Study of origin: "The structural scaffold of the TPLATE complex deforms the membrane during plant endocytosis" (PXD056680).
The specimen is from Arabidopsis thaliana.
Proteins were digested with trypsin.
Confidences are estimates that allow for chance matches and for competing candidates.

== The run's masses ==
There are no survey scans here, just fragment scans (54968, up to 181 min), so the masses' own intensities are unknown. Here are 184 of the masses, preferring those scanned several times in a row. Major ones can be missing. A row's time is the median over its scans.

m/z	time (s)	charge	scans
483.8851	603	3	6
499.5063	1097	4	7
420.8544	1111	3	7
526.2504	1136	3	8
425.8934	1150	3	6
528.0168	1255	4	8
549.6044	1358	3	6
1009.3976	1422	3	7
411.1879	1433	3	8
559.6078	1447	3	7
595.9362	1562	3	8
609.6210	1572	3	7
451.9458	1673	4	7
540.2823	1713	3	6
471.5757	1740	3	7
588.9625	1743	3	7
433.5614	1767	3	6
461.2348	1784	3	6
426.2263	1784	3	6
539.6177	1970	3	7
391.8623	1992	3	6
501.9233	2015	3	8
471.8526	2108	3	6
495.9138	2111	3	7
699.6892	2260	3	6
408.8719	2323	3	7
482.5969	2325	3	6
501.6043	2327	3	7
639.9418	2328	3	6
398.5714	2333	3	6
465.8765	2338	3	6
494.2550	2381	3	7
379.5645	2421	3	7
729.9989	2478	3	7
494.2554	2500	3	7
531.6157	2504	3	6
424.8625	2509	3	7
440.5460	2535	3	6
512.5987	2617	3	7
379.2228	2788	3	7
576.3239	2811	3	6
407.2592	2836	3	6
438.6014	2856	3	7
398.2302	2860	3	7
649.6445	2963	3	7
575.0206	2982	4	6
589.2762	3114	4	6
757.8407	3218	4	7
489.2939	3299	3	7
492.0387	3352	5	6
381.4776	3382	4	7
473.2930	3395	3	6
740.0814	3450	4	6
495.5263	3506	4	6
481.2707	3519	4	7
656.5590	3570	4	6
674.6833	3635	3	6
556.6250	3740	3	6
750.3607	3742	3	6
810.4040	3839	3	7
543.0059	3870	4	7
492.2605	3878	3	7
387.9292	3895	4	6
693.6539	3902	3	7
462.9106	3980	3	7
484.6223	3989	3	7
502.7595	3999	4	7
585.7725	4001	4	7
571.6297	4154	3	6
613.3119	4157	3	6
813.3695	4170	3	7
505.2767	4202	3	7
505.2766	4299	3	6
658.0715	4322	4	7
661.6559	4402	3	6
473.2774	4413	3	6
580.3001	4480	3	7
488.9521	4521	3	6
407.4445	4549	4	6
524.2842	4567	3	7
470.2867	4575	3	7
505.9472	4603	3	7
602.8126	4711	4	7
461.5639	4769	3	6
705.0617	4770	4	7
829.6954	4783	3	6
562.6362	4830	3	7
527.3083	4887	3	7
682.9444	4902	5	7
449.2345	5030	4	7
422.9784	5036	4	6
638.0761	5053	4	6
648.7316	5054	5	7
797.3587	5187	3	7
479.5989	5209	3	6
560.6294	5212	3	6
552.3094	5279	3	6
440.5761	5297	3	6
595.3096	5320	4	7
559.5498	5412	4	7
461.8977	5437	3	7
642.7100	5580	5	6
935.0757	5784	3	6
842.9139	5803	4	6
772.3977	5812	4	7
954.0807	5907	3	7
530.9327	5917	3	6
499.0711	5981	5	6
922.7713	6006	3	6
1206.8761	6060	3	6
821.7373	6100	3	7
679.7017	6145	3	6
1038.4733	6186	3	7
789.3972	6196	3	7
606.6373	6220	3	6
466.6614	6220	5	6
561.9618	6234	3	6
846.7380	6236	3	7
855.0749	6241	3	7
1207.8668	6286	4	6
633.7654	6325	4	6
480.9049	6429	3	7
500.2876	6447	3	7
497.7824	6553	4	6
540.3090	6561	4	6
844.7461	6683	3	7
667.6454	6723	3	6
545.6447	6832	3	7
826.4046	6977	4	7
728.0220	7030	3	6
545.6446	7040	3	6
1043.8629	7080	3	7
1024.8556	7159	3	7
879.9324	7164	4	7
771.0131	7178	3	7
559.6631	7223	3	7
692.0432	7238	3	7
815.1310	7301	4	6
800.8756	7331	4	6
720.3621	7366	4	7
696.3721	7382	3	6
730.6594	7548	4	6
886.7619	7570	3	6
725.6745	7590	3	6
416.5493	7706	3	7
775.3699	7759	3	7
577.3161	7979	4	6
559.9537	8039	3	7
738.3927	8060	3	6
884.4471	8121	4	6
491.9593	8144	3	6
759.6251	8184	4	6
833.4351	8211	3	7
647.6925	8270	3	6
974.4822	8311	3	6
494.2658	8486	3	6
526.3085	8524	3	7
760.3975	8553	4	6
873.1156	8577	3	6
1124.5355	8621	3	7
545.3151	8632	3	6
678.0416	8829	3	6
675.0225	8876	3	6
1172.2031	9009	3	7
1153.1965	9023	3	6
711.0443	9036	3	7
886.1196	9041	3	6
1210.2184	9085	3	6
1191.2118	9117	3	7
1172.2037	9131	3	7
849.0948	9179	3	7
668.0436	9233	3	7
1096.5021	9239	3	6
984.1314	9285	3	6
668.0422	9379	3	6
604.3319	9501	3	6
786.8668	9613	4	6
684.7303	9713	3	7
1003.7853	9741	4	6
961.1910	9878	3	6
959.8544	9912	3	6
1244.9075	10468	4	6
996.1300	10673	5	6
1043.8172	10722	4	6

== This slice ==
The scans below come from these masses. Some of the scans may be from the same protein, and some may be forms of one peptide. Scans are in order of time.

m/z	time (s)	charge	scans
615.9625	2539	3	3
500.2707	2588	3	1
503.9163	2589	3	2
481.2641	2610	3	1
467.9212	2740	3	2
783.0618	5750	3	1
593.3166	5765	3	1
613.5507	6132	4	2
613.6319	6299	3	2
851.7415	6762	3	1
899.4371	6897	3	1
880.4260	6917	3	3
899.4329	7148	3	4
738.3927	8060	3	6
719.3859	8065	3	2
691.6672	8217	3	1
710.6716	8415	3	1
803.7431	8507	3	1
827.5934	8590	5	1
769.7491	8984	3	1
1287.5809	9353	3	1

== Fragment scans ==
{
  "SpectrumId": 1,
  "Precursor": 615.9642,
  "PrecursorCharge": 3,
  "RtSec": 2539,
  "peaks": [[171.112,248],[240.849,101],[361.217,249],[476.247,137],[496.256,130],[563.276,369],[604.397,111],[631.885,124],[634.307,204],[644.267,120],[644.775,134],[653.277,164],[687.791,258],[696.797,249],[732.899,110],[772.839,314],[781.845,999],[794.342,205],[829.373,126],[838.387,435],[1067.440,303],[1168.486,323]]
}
What it could be:
  GLIGISHTGSEC(cam)ASDVSR (confident, 99%)
From: RAF-like serine/threonine-protein kinase 20 (RAF20, Q9SAJ2)
Fragment annotation: b_2 (171.11), y_3 (361.22), y_4 (476.25), y_5 (563.28), y_6 (634.31), y_12-18^2 (644.27), y_12^2 (653.28), y_13-18^2 (687.79), y_13^2 (696.80), y_15-18^2 (772.84), y_15^2 (781.85), y_7 (794.34), y_16-18^2 (829.37), y_16^2 (838.39), y_10 (1067.44), y_11 (1168.49)

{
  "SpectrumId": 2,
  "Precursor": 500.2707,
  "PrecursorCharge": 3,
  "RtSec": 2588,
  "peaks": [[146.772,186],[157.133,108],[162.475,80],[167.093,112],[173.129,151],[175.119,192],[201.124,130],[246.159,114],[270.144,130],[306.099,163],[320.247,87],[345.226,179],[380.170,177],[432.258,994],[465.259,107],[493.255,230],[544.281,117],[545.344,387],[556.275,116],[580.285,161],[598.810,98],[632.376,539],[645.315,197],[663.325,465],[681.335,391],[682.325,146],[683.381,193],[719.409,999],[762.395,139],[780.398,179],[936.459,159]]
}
What it could be:
  (cam)-GAHGISTVSSLSVAR (tentative, 50%)
  GAH(cam)GISTVSSLSVAR (doubtful, 20%)
Positional isomers that this scan does not fully resolve.
From: hypothetical protein (AT9943_LOCUS14584, A0A7G2F0P1), if the peptide is right
Fragment annotation under the best match: internal-IS-28 (173.13), y_1 (175.12), internal-IS (201.12), y_2 (246.16), y_3 (345.23), b_4 (380.17), y_4 (432.26), a_5 (465.26), b_5 (493.26), y_5 (545.34), b_6 (580.29), y_6 (632.38), b_7-18 (663.33), b_7 (681.34), y_7 (719.41), b_8-18 (762.40), b_8 (780.40), b_10-18 (936.46)

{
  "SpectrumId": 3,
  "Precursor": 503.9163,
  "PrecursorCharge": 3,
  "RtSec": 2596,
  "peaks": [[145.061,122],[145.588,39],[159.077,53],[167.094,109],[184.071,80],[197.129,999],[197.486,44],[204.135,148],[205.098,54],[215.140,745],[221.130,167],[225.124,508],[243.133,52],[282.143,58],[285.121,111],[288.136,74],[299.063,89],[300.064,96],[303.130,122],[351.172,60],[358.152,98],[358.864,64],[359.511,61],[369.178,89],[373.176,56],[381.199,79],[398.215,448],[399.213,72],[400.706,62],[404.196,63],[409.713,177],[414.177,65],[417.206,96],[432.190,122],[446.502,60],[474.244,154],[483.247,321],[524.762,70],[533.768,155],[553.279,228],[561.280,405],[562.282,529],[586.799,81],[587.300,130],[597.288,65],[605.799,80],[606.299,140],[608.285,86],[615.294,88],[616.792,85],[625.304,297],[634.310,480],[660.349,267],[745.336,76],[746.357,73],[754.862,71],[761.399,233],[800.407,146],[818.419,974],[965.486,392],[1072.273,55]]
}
What it could be:
  ELGSGTFGTVYH(cam)GK (leaning, 75%)
From: RAF-like serine/threonine-protein kinase 20 (RAF20, Q9SAJ2) (or a close relative), if the peptide is right
Fragment annotation: internal-GS (145.06), internal-GT (159.08), y_2 (204.14), internal-FG (205.10), a_2 (215.14), b_2-18 (225.12), b_2 (243.13), b_3-18 (282.14), internal-GSGT (303.13), internal-YH(cam) (358.15), b_4-18 (369.18), y_6^2 (381.20), y_3 (398.22), y_7-18^2 (400.71), y_7^2 (409.71), y_8-18^2 (474.24), y_8^2 (483.25), y_9-18^2 (524.76), y_9^2 (533.77), y_10-18^2 (553.28), y_4 (561.28), y_10^2 (562.28), y_11-17^2 (597.29), y_11^2 (605.80), y_12-18^2 (625.30), y_12^2 (634.31), y_5 (660.35), y_6 (761.40), y_7-18 (800.41), y_7 (818.42), y_8 (965.49)

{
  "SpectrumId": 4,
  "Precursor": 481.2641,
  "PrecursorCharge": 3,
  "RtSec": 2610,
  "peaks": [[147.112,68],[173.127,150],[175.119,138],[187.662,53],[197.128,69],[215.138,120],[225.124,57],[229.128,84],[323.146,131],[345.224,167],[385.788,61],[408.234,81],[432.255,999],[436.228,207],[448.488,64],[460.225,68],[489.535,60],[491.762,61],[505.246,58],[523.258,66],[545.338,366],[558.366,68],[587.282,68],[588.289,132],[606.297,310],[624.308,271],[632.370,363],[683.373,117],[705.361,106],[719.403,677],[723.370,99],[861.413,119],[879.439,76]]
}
What it could be:
  GAHGISTVSSLSVAR (confident, 99%)
From: hypothetical protein (AT9943_LOCUS14584, A0A7G2F0P1)
Fragment annotation: y_1 (175.12), y_2-17 (229.13), b_4 (323.15), y_3 (345.22), a_5 (408.23), y_4 (432.26), b_5 (436.23), b_6-18 (505.25), b_6 (523.26), y_5 (545.34), b_7-18 (606.30), b_7 (624.31), y_6 (632.37), b_8-18 (705.36), y_7 (719.40), b_8 (723.37)

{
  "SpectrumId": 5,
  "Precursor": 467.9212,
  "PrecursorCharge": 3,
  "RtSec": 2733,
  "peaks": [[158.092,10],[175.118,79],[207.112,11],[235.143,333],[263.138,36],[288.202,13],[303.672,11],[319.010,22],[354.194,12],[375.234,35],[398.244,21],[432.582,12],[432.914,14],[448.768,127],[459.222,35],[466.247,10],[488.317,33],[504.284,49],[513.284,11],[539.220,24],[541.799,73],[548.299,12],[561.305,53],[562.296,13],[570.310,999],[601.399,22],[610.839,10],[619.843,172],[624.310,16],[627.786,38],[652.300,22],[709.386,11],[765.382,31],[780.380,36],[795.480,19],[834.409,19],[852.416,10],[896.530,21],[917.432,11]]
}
What it could be:
  YVGGETH(cam)IISIR (fairly confident, 90%)
From: RAF-like serine/threonine-protein kinase 20 (RAF20, Q9SAJ2)
Fragment annotation: y_1-17 (158.09), y_1 (175.12), a_2 (235.14), b_2 (263.14), y_2 (288.20), y_3 (375.23), y_6^2 (398.24), y_7^2 (448.77), y_4 (488.32), y_8-18^2 (504.28), y_8^2 (513.28), y_9^2 (541.80), y_10-18^2 (561.31), y_10^2 (570.31), y_5 (601.40), y_11-18^2 (610.84), y_11^2 (619.84), y_6 (795.48), y_7 (896.53)

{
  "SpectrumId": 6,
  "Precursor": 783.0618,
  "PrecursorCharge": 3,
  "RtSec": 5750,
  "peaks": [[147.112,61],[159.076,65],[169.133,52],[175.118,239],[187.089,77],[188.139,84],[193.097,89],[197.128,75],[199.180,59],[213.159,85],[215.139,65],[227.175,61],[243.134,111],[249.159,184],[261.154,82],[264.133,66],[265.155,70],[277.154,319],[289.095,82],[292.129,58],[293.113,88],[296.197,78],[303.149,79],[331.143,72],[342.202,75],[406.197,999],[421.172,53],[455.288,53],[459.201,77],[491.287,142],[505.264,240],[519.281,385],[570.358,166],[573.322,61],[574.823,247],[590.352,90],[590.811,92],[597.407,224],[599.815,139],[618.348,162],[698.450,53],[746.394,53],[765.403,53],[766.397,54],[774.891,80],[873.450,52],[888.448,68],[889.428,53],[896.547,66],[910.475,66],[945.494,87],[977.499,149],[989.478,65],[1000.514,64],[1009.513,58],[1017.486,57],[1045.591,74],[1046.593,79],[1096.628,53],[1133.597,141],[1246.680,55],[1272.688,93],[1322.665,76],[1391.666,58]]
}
What it could be:
  (cam)-LC(cam)QIEDGDIIC(cam)FQKPLVNK (tentative, 40%)
From: Ubiquitin C-terminal hydrolase 12 (UBP12, Q9FPT1), if the peptide is right
Fragment annotation: y_1 (147.11), y_2 (261.15), a_2 (303.15), b_2 (331.14), b_3 (459.20), y_5 (570.36), y_6 (698.45), y_15^2 (888.45), b_14^2 (889.43), y_17-17^2 (1000.51), y_9 (1133.60), y_10 (1246.68)

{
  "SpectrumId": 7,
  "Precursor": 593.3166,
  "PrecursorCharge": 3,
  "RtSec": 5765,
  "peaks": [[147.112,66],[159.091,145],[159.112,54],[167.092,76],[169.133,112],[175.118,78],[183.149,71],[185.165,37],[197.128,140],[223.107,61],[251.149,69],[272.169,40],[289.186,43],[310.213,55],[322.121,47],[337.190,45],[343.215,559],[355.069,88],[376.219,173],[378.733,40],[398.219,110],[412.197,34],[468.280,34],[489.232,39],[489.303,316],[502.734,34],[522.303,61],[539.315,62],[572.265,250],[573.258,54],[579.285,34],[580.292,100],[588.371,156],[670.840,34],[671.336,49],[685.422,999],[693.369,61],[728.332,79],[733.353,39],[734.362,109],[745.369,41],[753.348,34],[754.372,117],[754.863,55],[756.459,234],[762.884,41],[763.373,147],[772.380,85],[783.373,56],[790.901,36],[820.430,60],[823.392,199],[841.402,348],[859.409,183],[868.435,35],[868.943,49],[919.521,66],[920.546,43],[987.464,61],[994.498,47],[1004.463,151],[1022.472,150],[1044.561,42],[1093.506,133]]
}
What it could be: no confident match

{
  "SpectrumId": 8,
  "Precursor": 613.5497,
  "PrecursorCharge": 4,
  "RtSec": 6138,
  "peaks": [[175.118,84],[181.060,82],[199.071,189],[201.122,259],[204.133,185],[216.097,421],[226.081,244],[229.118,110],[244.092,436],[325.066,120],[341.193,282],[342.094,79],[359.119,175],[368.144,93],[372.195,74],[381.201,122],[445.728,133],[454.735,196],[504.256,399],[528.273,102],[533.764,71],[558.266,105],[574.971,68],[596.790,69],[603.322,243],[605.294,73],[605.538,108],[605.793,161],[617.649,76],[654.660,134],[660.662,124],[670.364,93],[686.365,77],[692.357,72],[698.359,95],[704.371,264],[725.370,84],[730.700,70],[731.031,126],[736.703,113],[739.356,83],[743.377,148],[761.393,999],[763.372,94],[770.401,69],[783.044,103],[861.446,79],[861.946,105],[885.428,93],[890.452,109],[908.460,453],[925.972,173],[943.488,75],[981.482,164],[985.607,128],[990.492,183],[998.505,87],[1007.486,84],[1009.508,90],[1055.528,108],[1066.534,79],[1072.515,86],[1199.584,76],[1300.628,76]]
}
What it could be:
  NEDLEELRELGSGTFGTVYHGK (confident, 99%)
From: RAF-like serine/threonine-protein kinase 20 (RAF20, Q9SAJ2)
Fragment annotation: internal-TV (201.12), y_2 (204.13), a_2 (216.10), b_2-18 (226.08), internal-DL (229.12), b_2 (244.09), y_3 (341.19), b_3-17 (342.09), b_3 (359.12), y_7-18^2 (372.20), y_7^2 (381.20), y_8-18^2 (445.73), y_8^2 (454.74), y_4 (504.26), internal-EELR (528.27), y_10^2 (533.76), y_12-18^2 (596.79), y_5 (603.32), y_12^2 (605.79), y_17^3 (617.65), y_18^3 (660.66), y_6-18 (686.37), y_19^3 (698.36), y_6 (704.37), y_20^3 (736.70), y_7-18 (743.38), y_7 (761.39), y_16^2 (861.45), y_16^2+i (861.95), y_8-18 (890.45), y_8 (908.46), y_17^2 (925.97), y_18^2 (990.49), y_9 (1009.51), y_10 (1066.53)

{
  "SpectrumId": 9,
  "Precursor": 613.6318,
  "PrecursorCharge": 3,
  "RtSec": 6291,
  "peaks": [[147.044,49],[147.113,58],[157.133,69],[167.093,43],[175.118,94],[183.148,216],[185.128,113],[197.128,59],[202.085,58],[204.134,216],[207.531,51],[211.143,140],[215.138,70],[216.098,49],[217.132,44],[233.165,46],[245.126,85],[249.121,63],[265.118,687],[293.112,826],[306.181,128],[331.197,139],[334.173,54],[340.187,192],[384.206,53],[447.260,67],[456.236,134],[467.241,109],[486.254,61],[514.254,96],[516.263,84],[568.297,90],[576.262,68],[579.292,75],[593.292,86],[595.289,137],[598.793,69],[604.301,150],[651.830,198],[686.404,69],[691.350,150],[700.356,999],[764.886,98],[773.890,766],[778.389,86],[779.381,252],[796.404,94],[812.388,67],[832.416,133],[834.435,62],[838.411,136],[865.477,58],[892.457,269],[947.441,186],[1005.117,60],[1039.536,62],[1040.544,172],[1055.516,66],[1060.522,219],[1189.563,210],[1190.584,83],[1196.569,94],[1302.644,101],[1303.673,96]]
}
What it could be:
  YEFPLELDLDREDGK (confident, 99%)
From: Ubiquitin C-terminal hydrolase 12 (UBP12, Q9FPT1)
Fragment annotation: y_1 (147.11), internal-PL-28 (183.15), y_2 (204.13), internal-PL (211.14), internal-FP-28 (217.13), internal-FP (245.13), a_2 (265.12), b_2 (293.11), internal-PLE (340.19), y_12^3 (467.24), y_13^3 (516.26), internal-PLELD (568.30), y_10^2 (595.29), y_5 (604.30), y_11^2 (651.83), y_12-18^2 (691.35), y_12^2 (700.36), y_13-18^2 (764.89), y_13^2 (773.89), y_7 (832.42), y_14^2 (838.41), y_8 (947.44), y_9 (1060.52), y_10 (1189.56), y_11 (1302.64)

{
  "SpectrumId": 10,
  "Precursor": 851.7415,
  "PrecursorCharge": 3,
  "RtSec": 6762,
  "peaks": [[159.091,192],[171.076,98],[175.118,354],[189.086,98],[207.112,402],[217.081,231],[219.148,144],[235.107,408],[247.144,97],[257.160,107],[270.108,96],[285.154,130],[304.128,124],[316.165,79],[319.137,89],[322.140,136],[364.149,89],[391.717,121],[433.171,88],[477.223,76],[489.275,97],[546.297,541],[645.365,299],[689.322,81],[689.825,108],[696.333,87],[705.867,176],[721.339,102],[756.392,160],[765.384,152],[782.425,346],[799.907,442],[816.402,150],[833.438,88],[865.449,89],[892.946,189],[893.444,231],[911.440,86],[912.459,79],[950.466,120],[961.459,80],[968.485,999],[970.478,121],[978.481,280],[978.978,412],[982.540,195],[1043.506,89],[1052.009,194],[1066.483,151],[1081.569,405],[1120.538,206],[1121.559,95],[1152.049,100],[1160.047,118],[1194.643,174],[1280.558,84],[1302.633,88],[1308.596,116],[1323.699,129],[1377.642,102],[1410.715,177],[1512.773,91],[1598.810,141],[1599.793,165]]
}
What it could be:
  YASEFGNWSTSELLGEHVGGSAVR (confident, 99%)
From: hypothetical protein (AT9943_LOCUS14584, A0A7G2F0P1)
Fragment annotation: imm(W) (159.09), internal-ST-18 (171.08), y_1 (175.12), internal-ST (189.09), a_2 (207.11), internal-SE (217.08), b_2 (235.11), y_2-17 (257.16), b_3-18 (304.13), internal-FGN (319.14), b_3 (322.14), internal-SEF (364.15), y_8^2 (391.72), b_4-18 (433.17), y_5 (489.28), y_6 (546.30), y_7 (645.37), y_14^2 (705.87), y_15^2 (756.39), y_8 (782.43), y_16^2 (799.91), y_17^2 (892.95), y_17^2+i (893.44), y_10 (968.49), y_19^2 (978.48), y_19^2+i (978.98), y_20-17^2 (1043.51), y_20^2 (1052.01), y_11 (1081.57), y_22^2 (1160.05), y_12 (1194.64), y_13 (1323.70), y_14 (1410.72), y_16 (1598.81)

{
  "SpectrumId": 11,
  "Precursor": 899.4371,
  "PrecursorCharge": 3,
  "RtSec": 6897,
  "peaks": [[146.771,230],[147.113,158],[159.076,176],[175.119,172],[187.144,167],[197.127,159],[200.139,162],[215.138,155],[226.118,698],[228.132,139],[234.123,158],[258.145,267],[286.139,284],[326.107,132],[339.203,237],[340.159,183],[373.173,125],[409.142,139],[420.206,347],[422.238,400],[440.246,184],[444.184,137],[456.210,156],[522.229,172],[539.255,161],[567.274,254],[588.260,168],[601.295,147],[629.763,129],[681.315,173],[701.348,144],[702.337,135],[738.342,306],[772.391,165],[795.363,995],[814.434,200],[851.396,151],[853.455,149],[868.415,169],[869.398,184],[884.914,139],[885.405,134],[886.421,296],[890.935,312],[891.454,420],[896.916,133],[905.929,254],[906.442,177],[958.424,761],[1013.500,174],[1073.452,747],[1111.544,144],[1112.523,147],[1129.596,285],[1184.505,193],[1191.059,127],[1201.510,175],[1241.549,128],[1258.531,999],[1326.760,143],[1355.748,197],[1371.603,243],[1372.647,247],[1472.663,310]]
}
What it could be:
  DGISTNLANPQLTLGQDYGGNFSE(cam)K (doubtful, 35%)
From: RAF-like serine/threonine-protein kinase 20 (RAF20, Q9SAJ2), if the peptide is right
Fragment annotation: y_1 (147.11), internal-LT-28 (187.14), internal-LT-18 (197.13), internal-NL-28 (200.14), internal-LT (215.14), internal-PQ (226.12), internal-NL (228.13), a_3 (258.15), b_3 (286.14), internal-PQL (339.20), internal-NPQ (340.16), b_4 (373.17), y_3 (420.21), b_5-18 (456.21), y_4 (567.27), b_6 (588.26), y_11^2 (629.76), y_5 (681.32), b_7 (701.35), y_6 (738.34), b_8 (772.39), y_7 (795.36), b_9-18 (868.42), b_9-17 (869.40), b_9 (886.42), y_16-18^2 (896.92), y_16^2 (905.93), y_8 (958.42), y_9 (1073.45), b_11 (1111.54), y_10-17 (1184.51), y_10 (1201.51), y_11 (1258.53), y_12 (1371.60), y_13 (1472.66)

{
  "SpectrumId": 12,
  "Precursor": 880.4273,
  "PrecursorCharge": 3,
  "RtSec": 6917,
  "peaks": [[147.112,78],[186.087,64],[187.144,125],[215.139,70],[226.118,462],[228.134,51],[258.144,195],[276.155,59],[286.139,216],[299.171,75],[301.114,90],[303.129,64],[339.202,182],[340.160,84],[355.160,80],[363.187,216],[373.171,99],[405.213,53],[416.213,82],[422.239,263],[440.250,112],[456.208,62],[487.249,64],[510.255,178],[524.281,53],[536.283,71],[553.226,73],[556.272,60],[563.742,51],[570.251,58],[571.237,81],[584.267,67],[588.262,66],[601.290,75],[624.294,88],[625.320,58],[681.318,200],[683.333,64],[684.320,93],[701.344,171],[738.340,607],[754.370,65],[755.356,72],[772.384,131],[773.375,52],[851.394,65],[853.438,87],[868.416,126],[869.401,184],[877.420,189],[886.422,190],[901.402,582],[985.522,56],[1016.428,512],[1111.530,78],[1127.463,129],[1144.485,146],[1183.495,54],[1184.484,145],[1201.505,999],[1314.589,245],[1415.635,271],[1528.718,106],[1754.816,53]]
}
What it could be:
  DGISTNLANPQLTLGQDYGGNFSEK (confident, 99%)
From: RAF-like serine/threonine-protein kinase 20 (RAF20, Q9SAJ2)
Fragment annotation: y_1 (147.11), internal-AN (186.09), internal-LT-28 (187.14), internal-LT (215.14), internal-PQ (226.12), internal-NL (228.13), a_3 (258.14), y_2 (276.16), b_3 (286.14), internal-NLA (299.17), internal-GQD (301.11), internal-STN (303.13), internal-PQL (339.20), internal-NPQ (340.16), b_4-18 (355.16), y_3 (363.19), b_4 (373.17), internal-ISTN (416.21), internal-PQLT (440.25), b_5-18 (456.21), y_4 (510.26), y_10-18^2 (563.74), b_6-18 (570.25), b_6-17 (571.24), b_6 (588.26), y_5 (624.29), y_6 (681.32), b_7-18 (683.33), b_7-17 (684.32), b_7 (701.34), y_7 (738.34), b_8-18 (754.37), b_8-17 (755.36), b_8 (772.38), b_9-18 (868.42), b_9-17 (869.40), y_16^2 (877.42), b_9 (886.42), y_8 (901.40), y_9 (1016.43), b_11 (1111.53), y_10-17 (1127.46), y_10 (1144.49), y_11-18 (1183.50), y_11-17 (1184.48), y_11 (1201.51), y_12 (1314.59), y_13 (1415.64), y_14 (1528.72)

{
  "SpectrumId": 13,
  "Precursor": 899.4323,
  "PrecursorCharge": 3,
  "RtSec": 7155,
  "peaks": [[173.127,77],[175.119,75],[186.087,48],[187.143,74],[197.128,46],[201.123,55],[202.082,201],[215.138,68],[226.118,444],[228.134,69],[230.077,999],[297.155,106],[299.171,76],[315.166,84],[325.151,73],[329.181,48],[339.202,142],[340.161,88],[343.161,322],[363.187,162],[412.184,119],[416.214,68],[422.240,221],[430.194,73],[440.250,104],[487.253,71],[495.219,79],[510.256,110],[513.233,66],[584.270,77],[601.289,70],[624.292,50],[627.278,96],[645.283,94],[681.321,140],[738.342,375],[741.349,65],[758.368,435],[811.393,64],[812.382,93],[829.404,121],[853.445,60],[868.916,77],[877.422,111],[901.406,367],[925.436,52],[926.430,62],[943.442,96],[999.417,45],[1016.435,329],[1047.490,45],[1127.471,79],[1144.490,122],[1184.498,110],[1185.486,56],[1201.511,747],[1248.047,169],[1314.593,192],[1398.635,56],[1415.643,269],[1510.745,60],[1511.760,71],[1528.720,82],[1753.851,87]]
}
Against scan 12, the neutral mass is about 57.02 Da heavier. Shared peaks include scan 12's y_8, y_9, y_10, y_11, y_12, y_13, y_14 and y_16^2. Moved by the same mass: scan 12's b_3 to 343.16, b_4 to 430.19, b_6 to 645.28, b_7 to 758.37, b_8 to 829.40.
What it could be:
  (cam)-DGISTNLANPQLTLGQDYGGNFSEK (tentative, 50%)
  D(cam)GISTNLANPQLTLGQDYGGNFSEK (doubtful, 20%)
Positional isomers that this scan does not fully resolve.
From: RAF-like serine/threonine-protein kinase 20 (RAF20, Q9SAJ2), if the peptide is right
Fragment annotation under the best match: internal-IS-28 (173.13), internal-AN (186.09), internal-LT-28 (187.14), internal-LT-18 (197.13), internal-IS (201.12), a_2 (202.08), internal-LT (215.14), internal-PQ (226.12), internal-NL (228.13), b_2 (230.08), internal-NLA (299.17), a_3 (315.17), b_3-18 (325.15), internal-TNL (329.18), internal-PQL (339.20), internal-NPQ (340.16), b_3 (343.16), y_3 (363.19), b_4-18 (412.18), internal-ISTN (416.21), b_4 (430.19), internal-PQLT (440.25), y_4 (510.26), b_5-18 (513.23), y_5 (624.29), b_6-18 (627.28), b_6 (645.28), y_6 (681.32), y_7 (738.34), b_7 (758.37), b_8-18 (811.39), b_8-17 (812.38), b_8 (829.40), y_16-17^2 (868.92), y_16^2 (877.42), y_8 (901.41), b_9-18 (925.44), b_9 (943.44), y_9 (1016.44), y_10-17 (1127.47), y_10 (1144.49), y_11 (1201.51), y_12 (1314.59), y_13 (1415.64), y_14 (1528.72), y_16 (1753.85)

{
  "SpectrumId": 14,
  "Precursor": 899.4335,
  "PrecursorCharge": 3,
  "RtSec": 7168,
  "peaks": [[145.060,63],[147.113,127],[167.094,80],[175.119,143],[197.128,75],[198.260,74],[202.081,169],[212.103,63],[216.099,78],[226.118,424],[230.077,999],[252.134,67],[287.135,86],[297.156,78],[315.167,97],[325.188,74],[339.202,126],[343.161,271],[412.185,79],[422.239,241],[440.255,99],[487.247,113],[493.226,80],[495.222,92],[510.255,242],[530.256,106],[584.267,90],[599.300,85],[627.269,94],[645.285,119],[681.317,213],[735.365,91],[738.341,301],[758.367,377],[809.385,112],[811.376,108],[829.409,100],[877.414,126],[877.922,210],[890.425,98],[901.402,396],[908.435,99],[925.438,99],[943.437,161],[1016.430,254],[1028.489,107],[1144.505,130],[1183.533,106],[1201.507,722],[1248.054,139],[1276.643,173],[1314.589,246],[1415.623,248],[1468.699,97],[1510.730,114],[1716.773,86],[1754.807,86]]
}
Against scan 12, the neutral mass is about 57.02 Da heavier. Recurring here: that scan's y_4, y_6, y_7, y_8, y_9, y_11, y_12 and y_16^2. Moved by the same mass: scan 12's b_3 to 343.16, b_6 to 645.29, b_7 to 758.37, b_8 to 829.41, b_9 to 943.44.
What it could be:
  (cam)-DGISTNLANPQLTLGQDYGGNFSEK (leaning, 65%)
  D(cam)GISTNLANPQLTLGQDYGGNFSEK (doubtful, 5%)
Positional isomers that this scan does not fully resolve.
From: RAF-like serine/threonine-protein kinase 20 (RAF20, Q9SAJ2), if the peptide is right
Fragment annotation under the best match: a_1 (145.06), y_1 (147.11), a_2 (202.08), internal-NP (212.10), internal-TN (216.10), internal-PQ (226.12), b_2 (230.08), a_3 (315.17), internal-PQL (339.20), b_3 (343.16), b_4-18 (412.19), y_4-17 (493.23), y_4 (510.26), b_6-18 (627.27), b_6 (645.29), y_6 (681.32), y_7 (738.34), b_7 (758.37), b_8 (829.41), y_16^2 (877.41), y_16^2+i (877.92), y_8 (901.40), b_9-18 (925.44), b_9 (943.44), y_9 (1016.43), y_11 (1201.51), y_12 (1314.59)

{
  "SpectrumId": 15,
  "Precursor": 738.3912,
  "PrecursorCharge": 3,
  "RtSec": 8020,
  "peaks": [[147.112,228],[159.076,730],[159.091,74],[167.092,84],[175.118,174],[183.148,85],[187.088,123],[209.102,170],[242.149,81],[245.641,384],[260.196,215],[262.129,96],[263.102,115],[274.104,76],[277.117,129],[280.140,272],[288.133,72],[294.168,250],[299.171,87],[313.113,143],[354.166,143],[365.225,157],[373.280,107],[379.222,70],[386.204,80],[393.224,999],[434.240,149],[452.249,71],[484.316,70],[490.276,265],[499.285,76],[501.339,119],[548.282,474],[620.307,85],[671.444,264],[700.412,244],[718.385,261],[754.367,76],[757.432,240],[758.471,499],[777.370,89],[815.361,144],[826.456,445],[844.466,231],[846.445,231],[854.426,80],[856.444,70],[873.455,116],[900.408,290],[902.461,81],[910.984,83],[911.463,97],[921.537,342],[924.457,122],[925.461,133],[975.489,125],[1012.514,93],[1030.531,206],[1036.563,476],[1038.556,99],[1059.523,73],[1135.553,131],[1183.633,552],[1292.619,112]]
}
What it could be:
  HAALPPLGSE(cam)FDYSGLQIIK (fairly confident, 90%)
From: RAF-like serine/threonine-protein kinase 20 (RAF20, Q9SAJ2)
Fragment annotation: y_1 (147.11), b_2 (209.10), internal-LQ (242.15), b_5^2 (245.64), y_2 (260.20), b_3-18 (262.13), internal-FD (263.10), internal-SE(cam) (274.10), b_3 (280.14), b_6^2 (294.17), internal-GLQ (299.17), y_3 (373.28), b_8^2 (379.22), internal-SGLQ (386.20), b_4 (393.22), internal-PPLGS (452.25), y_4-17 (484.32), b_5 (490.28), y_4 (501.34), y_6 (671.44), b_7 (700.41), b_8 (757.43), y_7 (758.47), b_9-18 (826.46), b_9 (844.47), y_16-17^2 (902.46), y_8 (921.54), b_10-18 (1012.51), b_10 (1030.53), y_9 (1036.56), y_19^2 (1038.56), y_10 (1183.63), b_12 (1292.62)

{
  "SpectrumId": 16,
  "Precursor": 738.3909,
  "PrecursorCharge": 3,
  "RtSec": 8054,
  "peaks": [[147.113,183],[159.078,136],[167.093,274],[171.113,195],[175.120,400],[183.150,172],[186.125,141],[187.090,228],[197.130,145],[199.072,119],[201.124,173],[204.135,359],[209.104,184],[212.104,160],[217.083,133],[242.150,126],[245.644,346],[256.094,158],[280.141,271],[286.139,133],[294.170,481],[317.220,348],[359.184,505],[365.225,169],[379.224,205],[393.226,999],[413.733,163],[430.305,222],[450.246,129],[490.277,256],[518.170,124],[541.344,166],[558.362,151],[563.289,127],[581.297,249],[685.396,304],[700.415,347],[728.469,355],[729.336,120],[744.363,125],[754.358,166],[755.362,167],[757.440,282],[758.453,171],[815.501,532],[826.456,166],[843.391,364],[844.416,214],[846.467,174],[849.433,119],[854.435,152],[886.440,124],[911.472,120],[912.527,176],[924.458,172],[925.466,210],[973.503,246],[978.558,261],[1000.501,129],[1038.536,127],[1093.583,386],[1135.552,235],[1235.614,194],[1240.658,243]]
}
What it could be: no reliable match

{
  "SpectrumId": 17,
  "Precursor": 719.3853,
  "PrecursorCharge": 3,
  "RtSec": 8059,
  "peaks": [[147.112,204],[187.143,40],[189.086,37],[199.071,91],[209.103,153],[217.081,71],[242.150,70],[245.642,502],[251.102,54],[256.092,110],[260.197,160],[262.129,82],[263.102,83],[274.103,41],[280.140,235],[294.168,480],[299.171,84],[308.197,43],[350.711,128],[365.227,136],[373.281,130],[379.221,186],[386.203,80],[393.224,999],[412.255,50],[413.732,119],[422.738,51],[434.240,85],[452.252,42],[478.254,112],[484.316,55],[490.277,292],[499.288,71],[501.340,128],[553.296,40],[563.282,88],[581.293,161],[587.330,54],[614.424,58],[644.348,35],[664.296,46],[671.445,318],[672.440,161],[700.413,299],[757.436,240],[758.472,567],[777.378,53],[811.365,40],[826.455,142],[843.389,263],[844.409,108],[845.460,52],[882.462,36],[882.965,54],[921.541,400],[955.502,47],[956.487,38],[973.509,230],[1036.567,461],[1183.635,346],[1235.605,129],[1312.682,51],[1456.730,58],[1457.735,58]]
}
Compared with scan 15, this peptide measures about 57.02 Da lighter. Recurring here: scan 15's y_2, y_3, y_4, y_6, y_7, y_8, y_9 and y_10. Moved by the same mass: scan 15's b_10 to 973.51, b_12 to 1235.61.
What it could be:
  HAALPPLGSEFDYSGLQIIK (confident, 99%)
From: RAF-like serine/threonine-protein kinase 20 (RAF20, Q9SAJ2)
Fragment annotation: y_1 (147.11), y_3^2 (187.14), internal-SE-28 (189.09), internal-SE-18 (199.07), b_2 (209.10), internal-SE (217.08), internal-LQ (242.15), b_5^2 (245.64), internal-YS (251.10), internal-GSE-18 (256.09), y_2 (260.20), b_3-18 (262.13), internal-FD (263.10), internal-GSE (274.10), b_3 (280.14), b_6^2 (294.17), internal-GLQ (299.17), internal-LPP (308.20), b_7^2 (350.71), a_4 (365.23), y_3 (373.28), b_8^2 (379.22), internal-SGLQ (386.20), b_4 (393.22), internal-GLQI (412.26), b_9-18^2 (413.73), b_9^2 (422.74), internal-PPLGS (452.25), b_10-18^2 (478.25), y_4-17 (484.32), b_5 (490.28), y_4 (501.34), internal-PPLGSE (581.29), b_6 (587.33), y_5 (614.42), y_6 (671.45), b_7 (700.41), b_8 (757.44), y_7 (758.47), b_9-18 (826.46), y_16^2 (882.46), y_16^2+i (882.97), y_8 (921.54), b_10-18 (955.50), b_10 (973.51), y_9 (1036.57), y_10 (1183.64), b_12 (1235.61), y_11 (1312.68), y_13 (1456.73), y_13+i (1457.74)

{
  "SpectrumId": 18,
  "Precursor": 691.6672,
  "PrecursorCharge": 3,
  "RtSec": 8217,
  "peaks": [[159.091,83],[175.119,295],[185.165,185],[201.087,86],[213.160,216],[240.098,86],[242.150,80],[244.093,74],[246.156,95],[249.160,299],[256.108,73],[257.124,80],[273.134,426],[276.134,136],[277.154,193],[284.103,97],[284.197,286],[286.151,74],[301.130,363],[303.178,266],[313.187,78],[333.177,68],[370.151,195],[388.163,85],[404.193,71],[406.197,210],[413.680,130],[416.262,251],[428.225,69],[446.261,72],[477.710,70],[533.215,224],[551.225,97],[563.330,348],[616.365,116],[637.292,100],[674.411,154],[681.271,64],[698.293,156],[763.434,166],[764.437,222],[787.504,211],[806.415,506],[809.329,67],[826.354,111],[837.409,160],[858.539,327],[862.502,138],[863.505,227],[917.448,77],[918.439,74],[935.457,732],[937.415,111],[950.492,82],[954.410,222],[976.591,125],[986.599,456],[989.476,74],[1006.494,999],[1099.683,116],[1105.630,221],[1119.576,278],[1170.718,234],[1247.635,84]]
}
What it could be:
  NWSYFQQLAEDQFIQR (confident, 99%)
From: RAF-like serine/threonine-protein kinase 20 (RAF20, Q9SAJ2)
Fragment annotation: imm(W) (159.09), y_1 (175.12), internal-AE (201.09), internal-QL (242.15), internal-DQ (244.09), internal-QQ (257.12), a_2 (273.13), internal-FQ (276.13), b_2-17 (284.10), y_2-17 (286.15), b_2 (301.13), y_2 (303.18), internal-QLA (313.19), b_3-18 (370.15), b_3 (388.16), internal-FQQ (404.19), y_3 (416.26), b_4-18 (533.22), b_4 (551.23), y_4 (563.33), b_5-17 (681.27), b_5 (698.29), y_6 (806.42), b_6-17 (809.33), b_6 (826.35), y_7-18 (917.45), y_7-17 (918.44), y_7 (935.46), b_7 (954.41), y_8-17 (989.48), y_8 (1006.49), y_9 (1119.58), y_10 (1247.64)

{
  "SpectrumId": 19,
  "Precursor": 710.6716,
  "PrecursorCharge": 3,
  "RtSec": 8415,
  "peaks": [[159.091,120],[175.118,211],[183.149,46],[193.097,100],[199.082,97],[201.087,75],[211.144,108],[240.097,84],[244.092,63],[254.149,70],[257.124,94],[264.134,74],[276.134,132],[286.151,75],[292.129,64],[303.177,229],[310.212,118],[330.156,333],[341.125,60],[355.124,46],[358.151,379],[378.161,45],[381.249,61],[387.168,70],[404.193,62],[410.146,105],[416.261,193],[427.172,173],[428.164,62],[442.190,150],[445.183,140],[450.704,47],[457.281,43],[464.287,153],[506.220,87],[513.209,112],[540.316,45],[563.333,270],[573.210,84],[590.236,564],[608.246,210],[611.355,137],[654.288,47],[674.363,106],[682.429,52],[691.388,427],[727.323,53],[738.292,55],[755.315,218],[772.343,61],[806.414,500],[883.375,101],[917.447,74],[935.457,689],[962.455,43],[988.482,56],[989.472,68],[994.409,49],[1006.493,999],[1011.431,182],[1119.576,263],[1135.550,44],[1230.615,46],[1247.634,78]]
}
Relative to scan 18, this peptide measures about 57.01 Da heavier. Shared peaks include that scan's y_2, y_3, y_4, y_6, y_7, y_8, y_9 and y_10. Shifted by that mass: that scan's b_2 to 358.15, b_3 to 445.18, b_4 to 608.25, b_5 to 755.32, b_6 to 883.38.
What it could be:
  (cam)-NWSYFQQLAEDQFIQR (leaning, 65%)
From: RAF-like serine/threonine-protein kinase 20 (RAF20, Q9SAJ2), if the peptide is right
Fragment annotation: imm(W) (159.09), y_1 (175.12), internal-AE (201.09), internal-DQ (244.09), internal-QQ (257.12), internal-FQ (276.13), y_2-17 (286.15), y_2 (303.18), a_2 (330.16), b_2-17 (341.13), b_2 (358.15), internal-FQQ (404.19), y_3 (416.26), b_3-18 (427.17), b_3 (445.18), y_4 (563.33), b_4-18 (590.24), b_4 (608.25), y_5-17 (674.36), y_5 (691.39), a_5 (727.32), b_5-17 (738.29), b_5 (755.32), y_6 (806.41), b_6 (883.38), y_7-18 (917.45), y_7 (935.46), y_8-18 (988.48), y_8-17 (989.47), b_7-17 (994.41), y_8 (1006.49), b_7 (1011.43), y_9 (1119.58), y_10-17 (1230.62), y_10 (1247.63)

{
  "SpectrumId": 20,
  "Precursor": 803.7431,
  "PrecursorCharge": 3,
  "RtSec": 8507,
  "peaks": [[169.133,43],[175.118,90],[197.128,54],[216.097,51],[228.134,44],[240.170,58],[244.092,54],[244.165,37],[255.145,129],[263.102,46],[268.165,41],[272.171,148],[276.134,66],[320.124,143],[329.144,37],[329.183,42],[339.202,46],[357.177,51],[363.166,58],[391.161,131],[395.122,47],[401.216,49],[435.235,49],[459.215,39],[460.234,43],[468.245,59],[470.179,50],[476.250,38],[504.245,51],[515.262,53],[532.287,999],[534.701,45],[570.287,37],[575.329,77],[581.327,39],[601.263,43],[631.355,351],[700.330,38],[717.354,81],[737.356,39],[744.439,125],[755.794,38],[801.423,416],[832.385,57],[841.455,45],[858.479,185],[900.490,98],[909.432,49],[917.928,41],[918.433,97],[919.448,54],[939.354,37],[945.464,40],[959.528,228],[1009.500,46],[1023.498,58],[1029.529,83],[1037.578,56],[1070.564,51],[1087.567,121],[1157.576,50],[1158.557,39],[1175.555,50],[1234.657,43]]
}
What it could be:
  FDGAINVDITEFQTNLVPYPR (confident, 99%)
From: Tubulin alpha-5 chain (TUBA5, B9DHQ0) (or a close relative)
Fragment annotation: internal-VP-28 (169.13), y_1 (175.12), internal-VP (197.13), internal-TN (216.10), internal-IN (228.13), internal-DGA (244.09), y_2-17 (255.15), b_2 (263.10), y_2 (272.17), internal-FQ (276.13), b_3 (320.12), internal-NVD (329.14), internal-TNL (329.18), internal-DGAI (357.18), a_4 (363.17), b_4 (391.16), y_3 (435.24), a_5 (476.25), b_5 (504.25), y_4-17 (515.26), y_4 (532.29), b_6-17 (601.26), y_5 (631.36), b_7-17 (700.33), b_7 (717.35), y_6 (744.44), b_8 (832.39), y_7-17 (841.46), y_7 (858.48), b_9 (945.46), y_8 (959.53), y_9-17 (1070.56), b_11 (1175.56), y_10 (1234.66)

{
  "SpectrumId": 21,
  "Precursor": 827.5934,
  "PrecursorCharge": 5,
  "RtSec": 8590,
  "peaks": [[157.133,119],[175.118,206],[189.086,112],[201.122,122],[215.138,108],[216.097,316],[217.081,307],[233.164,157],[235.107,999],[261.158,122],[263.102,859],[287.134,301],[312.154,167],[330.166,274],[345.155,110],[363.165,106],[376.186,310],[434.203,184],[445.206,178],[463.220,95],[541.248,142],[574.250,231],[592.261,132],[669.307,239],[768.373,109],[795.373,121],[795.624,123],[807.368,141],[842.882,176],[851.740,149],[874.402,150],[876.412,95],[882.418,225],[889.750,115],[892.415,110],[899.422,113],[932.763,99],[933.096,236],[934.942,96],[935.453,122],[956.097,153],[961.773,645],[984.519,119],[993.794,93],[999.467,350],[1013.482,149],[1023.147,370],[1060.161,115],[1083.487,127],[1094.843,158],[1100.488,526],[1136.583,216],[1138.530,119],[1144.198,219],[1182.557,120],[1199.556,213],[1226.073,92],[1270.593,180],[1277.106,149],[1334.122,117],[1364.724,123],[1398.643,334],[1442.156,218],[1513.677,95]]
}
What it could be:
  DFLSEIFSQAISEDTSTVRPYPHDGAAVSMNVQNHDR (confident, 99%)
From: RAF-like serine/threonine-protein kinase 20 (RAF20, Q9SAJ2)
Fragment annotation: y_1 (175.12), internal-TS (189.09), internal-LS (201.12), internal-SQ (216.10), internal-SE (217.08), internal-FL-28 (233.16), a_2 (235.11), internal-FL (261.16), b_2 (263.10), internal-SQA (287.13), internal-LSE-18 (312.15), internal-LSE (330.17), internal-FSQ-18 (345.16), internal-FSQ (363.17), b_3 (376.19), internal-FSQA (434.20), b_4-18 (445.21), b_4 (463.22), y_4 (541.25), b_5-18 (574.25), b_5 (592.26), y_5 (669.31), y_6 (768.37), y_16^2 (874.40), y_7 (882.42), y_24^3 (889.75), y_25^3 (932.76), y_25^3+i (933.10), y_26^3 (961.77), y_27^3 (999.47), y_28^3 (1023.15), y_30^3 (1094.84), y_9 (1100.49), b_10 (1138.53), y_21^2 (1182.56), y_10 (1199.56), y_22^2 (1226.07), y_11 (1270.59), y_24^2 (1334.12), y_13 (1398.64), y_26^2 (1442.16), y_14 (1513.68)

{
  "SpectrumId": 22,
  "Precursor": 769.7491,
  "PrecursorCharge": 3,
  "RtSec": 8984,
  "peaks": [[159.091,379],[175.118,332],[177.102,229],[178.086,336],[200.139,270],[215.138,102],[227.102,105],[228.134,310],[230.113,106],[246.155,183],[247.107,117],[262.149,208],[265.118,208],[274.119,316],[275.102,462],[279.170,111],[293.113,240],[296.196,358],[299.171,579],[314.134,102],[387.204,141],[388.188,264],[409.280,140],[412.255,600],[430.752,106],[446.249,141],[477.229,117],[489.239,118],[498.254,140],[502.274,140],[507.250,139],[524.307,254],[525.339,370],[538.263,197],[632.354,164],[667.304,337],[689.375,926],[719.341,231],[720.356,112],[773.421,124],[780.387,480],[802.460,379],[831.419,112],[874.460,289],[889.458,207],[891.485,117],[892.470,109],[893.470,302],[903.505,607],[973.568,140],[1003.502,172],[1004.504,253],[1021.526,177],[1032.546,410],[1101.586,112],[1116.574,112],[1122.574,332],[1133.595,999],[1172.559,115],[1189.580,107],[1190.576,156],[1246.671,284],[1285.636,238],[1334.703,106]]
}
What it could be:
  (cam)-VAAILPESALYTQLLEFESR (leaning, 75%)
From: SWI/SNF complex component SNF12 homolog (At5g14170, Q9FMT4), if the peptide is right
Fragment annotation: y_1 (175.12), a_2 (200.14), b_2 (228.13), y_2 (262.15), b_3 (299.17), internal-PES (314.13), b_4 (412.26), internal-PESAL (498.25), b_5 (525.34), y_4 (538.26), y_5 (667.30), y_6 (780.39), b_9-18 (891.49), y_7 (893.47), y_8-17 (1004.50), y_8 (1021.53), y_9 (1122.57), y_10 (1285.64)

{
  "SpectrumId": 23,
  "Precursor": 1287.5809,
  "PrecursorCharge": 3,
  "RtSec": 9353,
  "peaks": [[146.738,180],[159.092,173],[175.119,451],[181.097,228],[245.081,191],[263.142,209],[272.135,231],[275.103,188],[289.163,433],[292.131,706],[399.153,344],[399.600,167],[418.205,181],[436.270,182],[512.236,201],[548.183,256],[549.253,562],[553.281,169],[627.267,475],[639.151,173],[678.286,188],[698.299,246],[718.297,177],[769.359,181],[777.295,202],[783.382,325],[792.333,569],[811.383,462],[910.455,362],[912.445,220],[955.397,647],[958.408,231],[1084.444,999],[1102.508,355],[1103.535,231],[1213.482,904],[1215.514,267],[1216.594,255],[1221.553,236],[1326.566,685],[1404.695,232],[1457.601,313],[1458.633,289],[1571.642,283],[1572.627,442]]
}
What it could be:
  YQLPGEDLDALVSVSSEEDLQNMLEEYNEMENR with an M+1 precursor (fairly confident, 85%)
From: RAF-like serine/threonine-protein kinase 20 (RAF20, Q9SAJ2)
Fragment annotation: y_1 (175.12), y_2-17 (272.14), b_2-17 (275.10), y_2 (289.16), b_2 (292.13), internal-PGED (399.15), y_3 (418.21), internal-PGEDL (512.24), y_4 (549.25), internal-PGEDLD (627.27), y_5 (678.29), y_6 (792.33), y_7 (955.40), y_8 (1084.44), b_10 (1102.51), y_9 (1213.48), y_10 (1326.57), y_11 (1457.60), y_12 (1571.64)

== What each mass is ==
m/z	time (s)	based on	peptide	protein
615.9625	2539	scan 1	GLIGISHTGSEC(cam)ASDVSR	RAF20
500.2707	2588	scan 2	(cam)-GAHGISTVSSLSVAR (uncertain)	hypothetical protein (A0A7G2F0P1), if the peptide is right
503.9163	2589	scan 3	ELGSGTFGTVYH(cam)GK (uncertain)	RAF20 (or a close relative), if the peptide is right
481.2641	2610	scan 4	GAHGISTVSSLSVAR	hypothetical protein (A0A7G2F0P1)
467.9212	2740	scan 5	YVGGETH(cam)IISIR	RAF20
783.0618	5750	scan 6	(cam)-LC(cam)QIEDGDIIC(cam)FQKPLVNK (only a guess)	UBP12, if the peptide is right
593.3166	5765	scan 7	unassigned	-
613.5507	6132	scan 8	NEDLEELRELGSGTFGTVYHGK	RAF20
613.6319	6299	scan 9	YEFPLELDLDREDGK	UBP12
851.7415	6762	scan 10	YASEFGNWSTSELLGEHVGGSAVR	hypothetical protein (A0A7G2F0P1)
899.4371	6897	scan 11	DGISTNLANPQLTLGQDYGGNFSE(cam)K (only a guess)	RAF20, if the peptide is right
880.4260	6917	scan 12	DGISTNLANPQLTLGQDYGGNFSEK	RAF20
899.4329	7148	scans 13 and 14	(cam)-DGISTNLANPQLTLGQDYGGNFSEK (uncertain)	RAF20, if the peptide is right
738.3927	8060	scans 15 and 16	HAALPPLGSE(cam)FDYSGLQIIK	RAF20
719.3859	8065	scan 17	HAALPPLGSEFDYSGLQIIK	RAF20
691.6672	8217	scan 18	NWSYFQQLAEDQFIQR	RAF20
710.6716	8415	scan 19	(cam)-NWSYFQQLAEDQFIQR (uncertain)	RAF20, if the peptide is right
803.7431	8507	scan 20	FDGAINVDITEFQTNLVPYPR	TUBA5 (or a close relative)
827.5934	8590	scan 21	DFLSEIFSQAISEDTSTVRPYPHDGAAVSMNVQNHDR	RAF20
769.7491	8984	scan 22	(cam)-VAAILPESALYTQLLEFESR (uncertain)	At5g14170, if the peptide is right
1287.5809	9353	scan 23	YQLPGEDLDALVSVSSEEDLQNMLEEYNEMENR with an M+1 precursor	RAF20

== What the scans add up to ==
- Scans 1, 5, 8, 12, 15, 17, 18, 21 and 23: 8 peptides of RAF-like serine/threonine-protein kinase 20 (RAF20, Q9SAJ2). These scans cover residues 97-114, 198-209, 233-265, 783-819, 821-836, 869-893 and 941-982 of its 1248 residues. Scans 3, 11, 13, 14 and 19 may belong here too.
- Scans 4 and 10: 2 peptides of hypothetical protein (AT9943_LOCUS14584, A0A7G2F0P1). These scans cover residues 1239-1253 and 1438-1461 of its 1947 residues. Scan 2 may belong here too.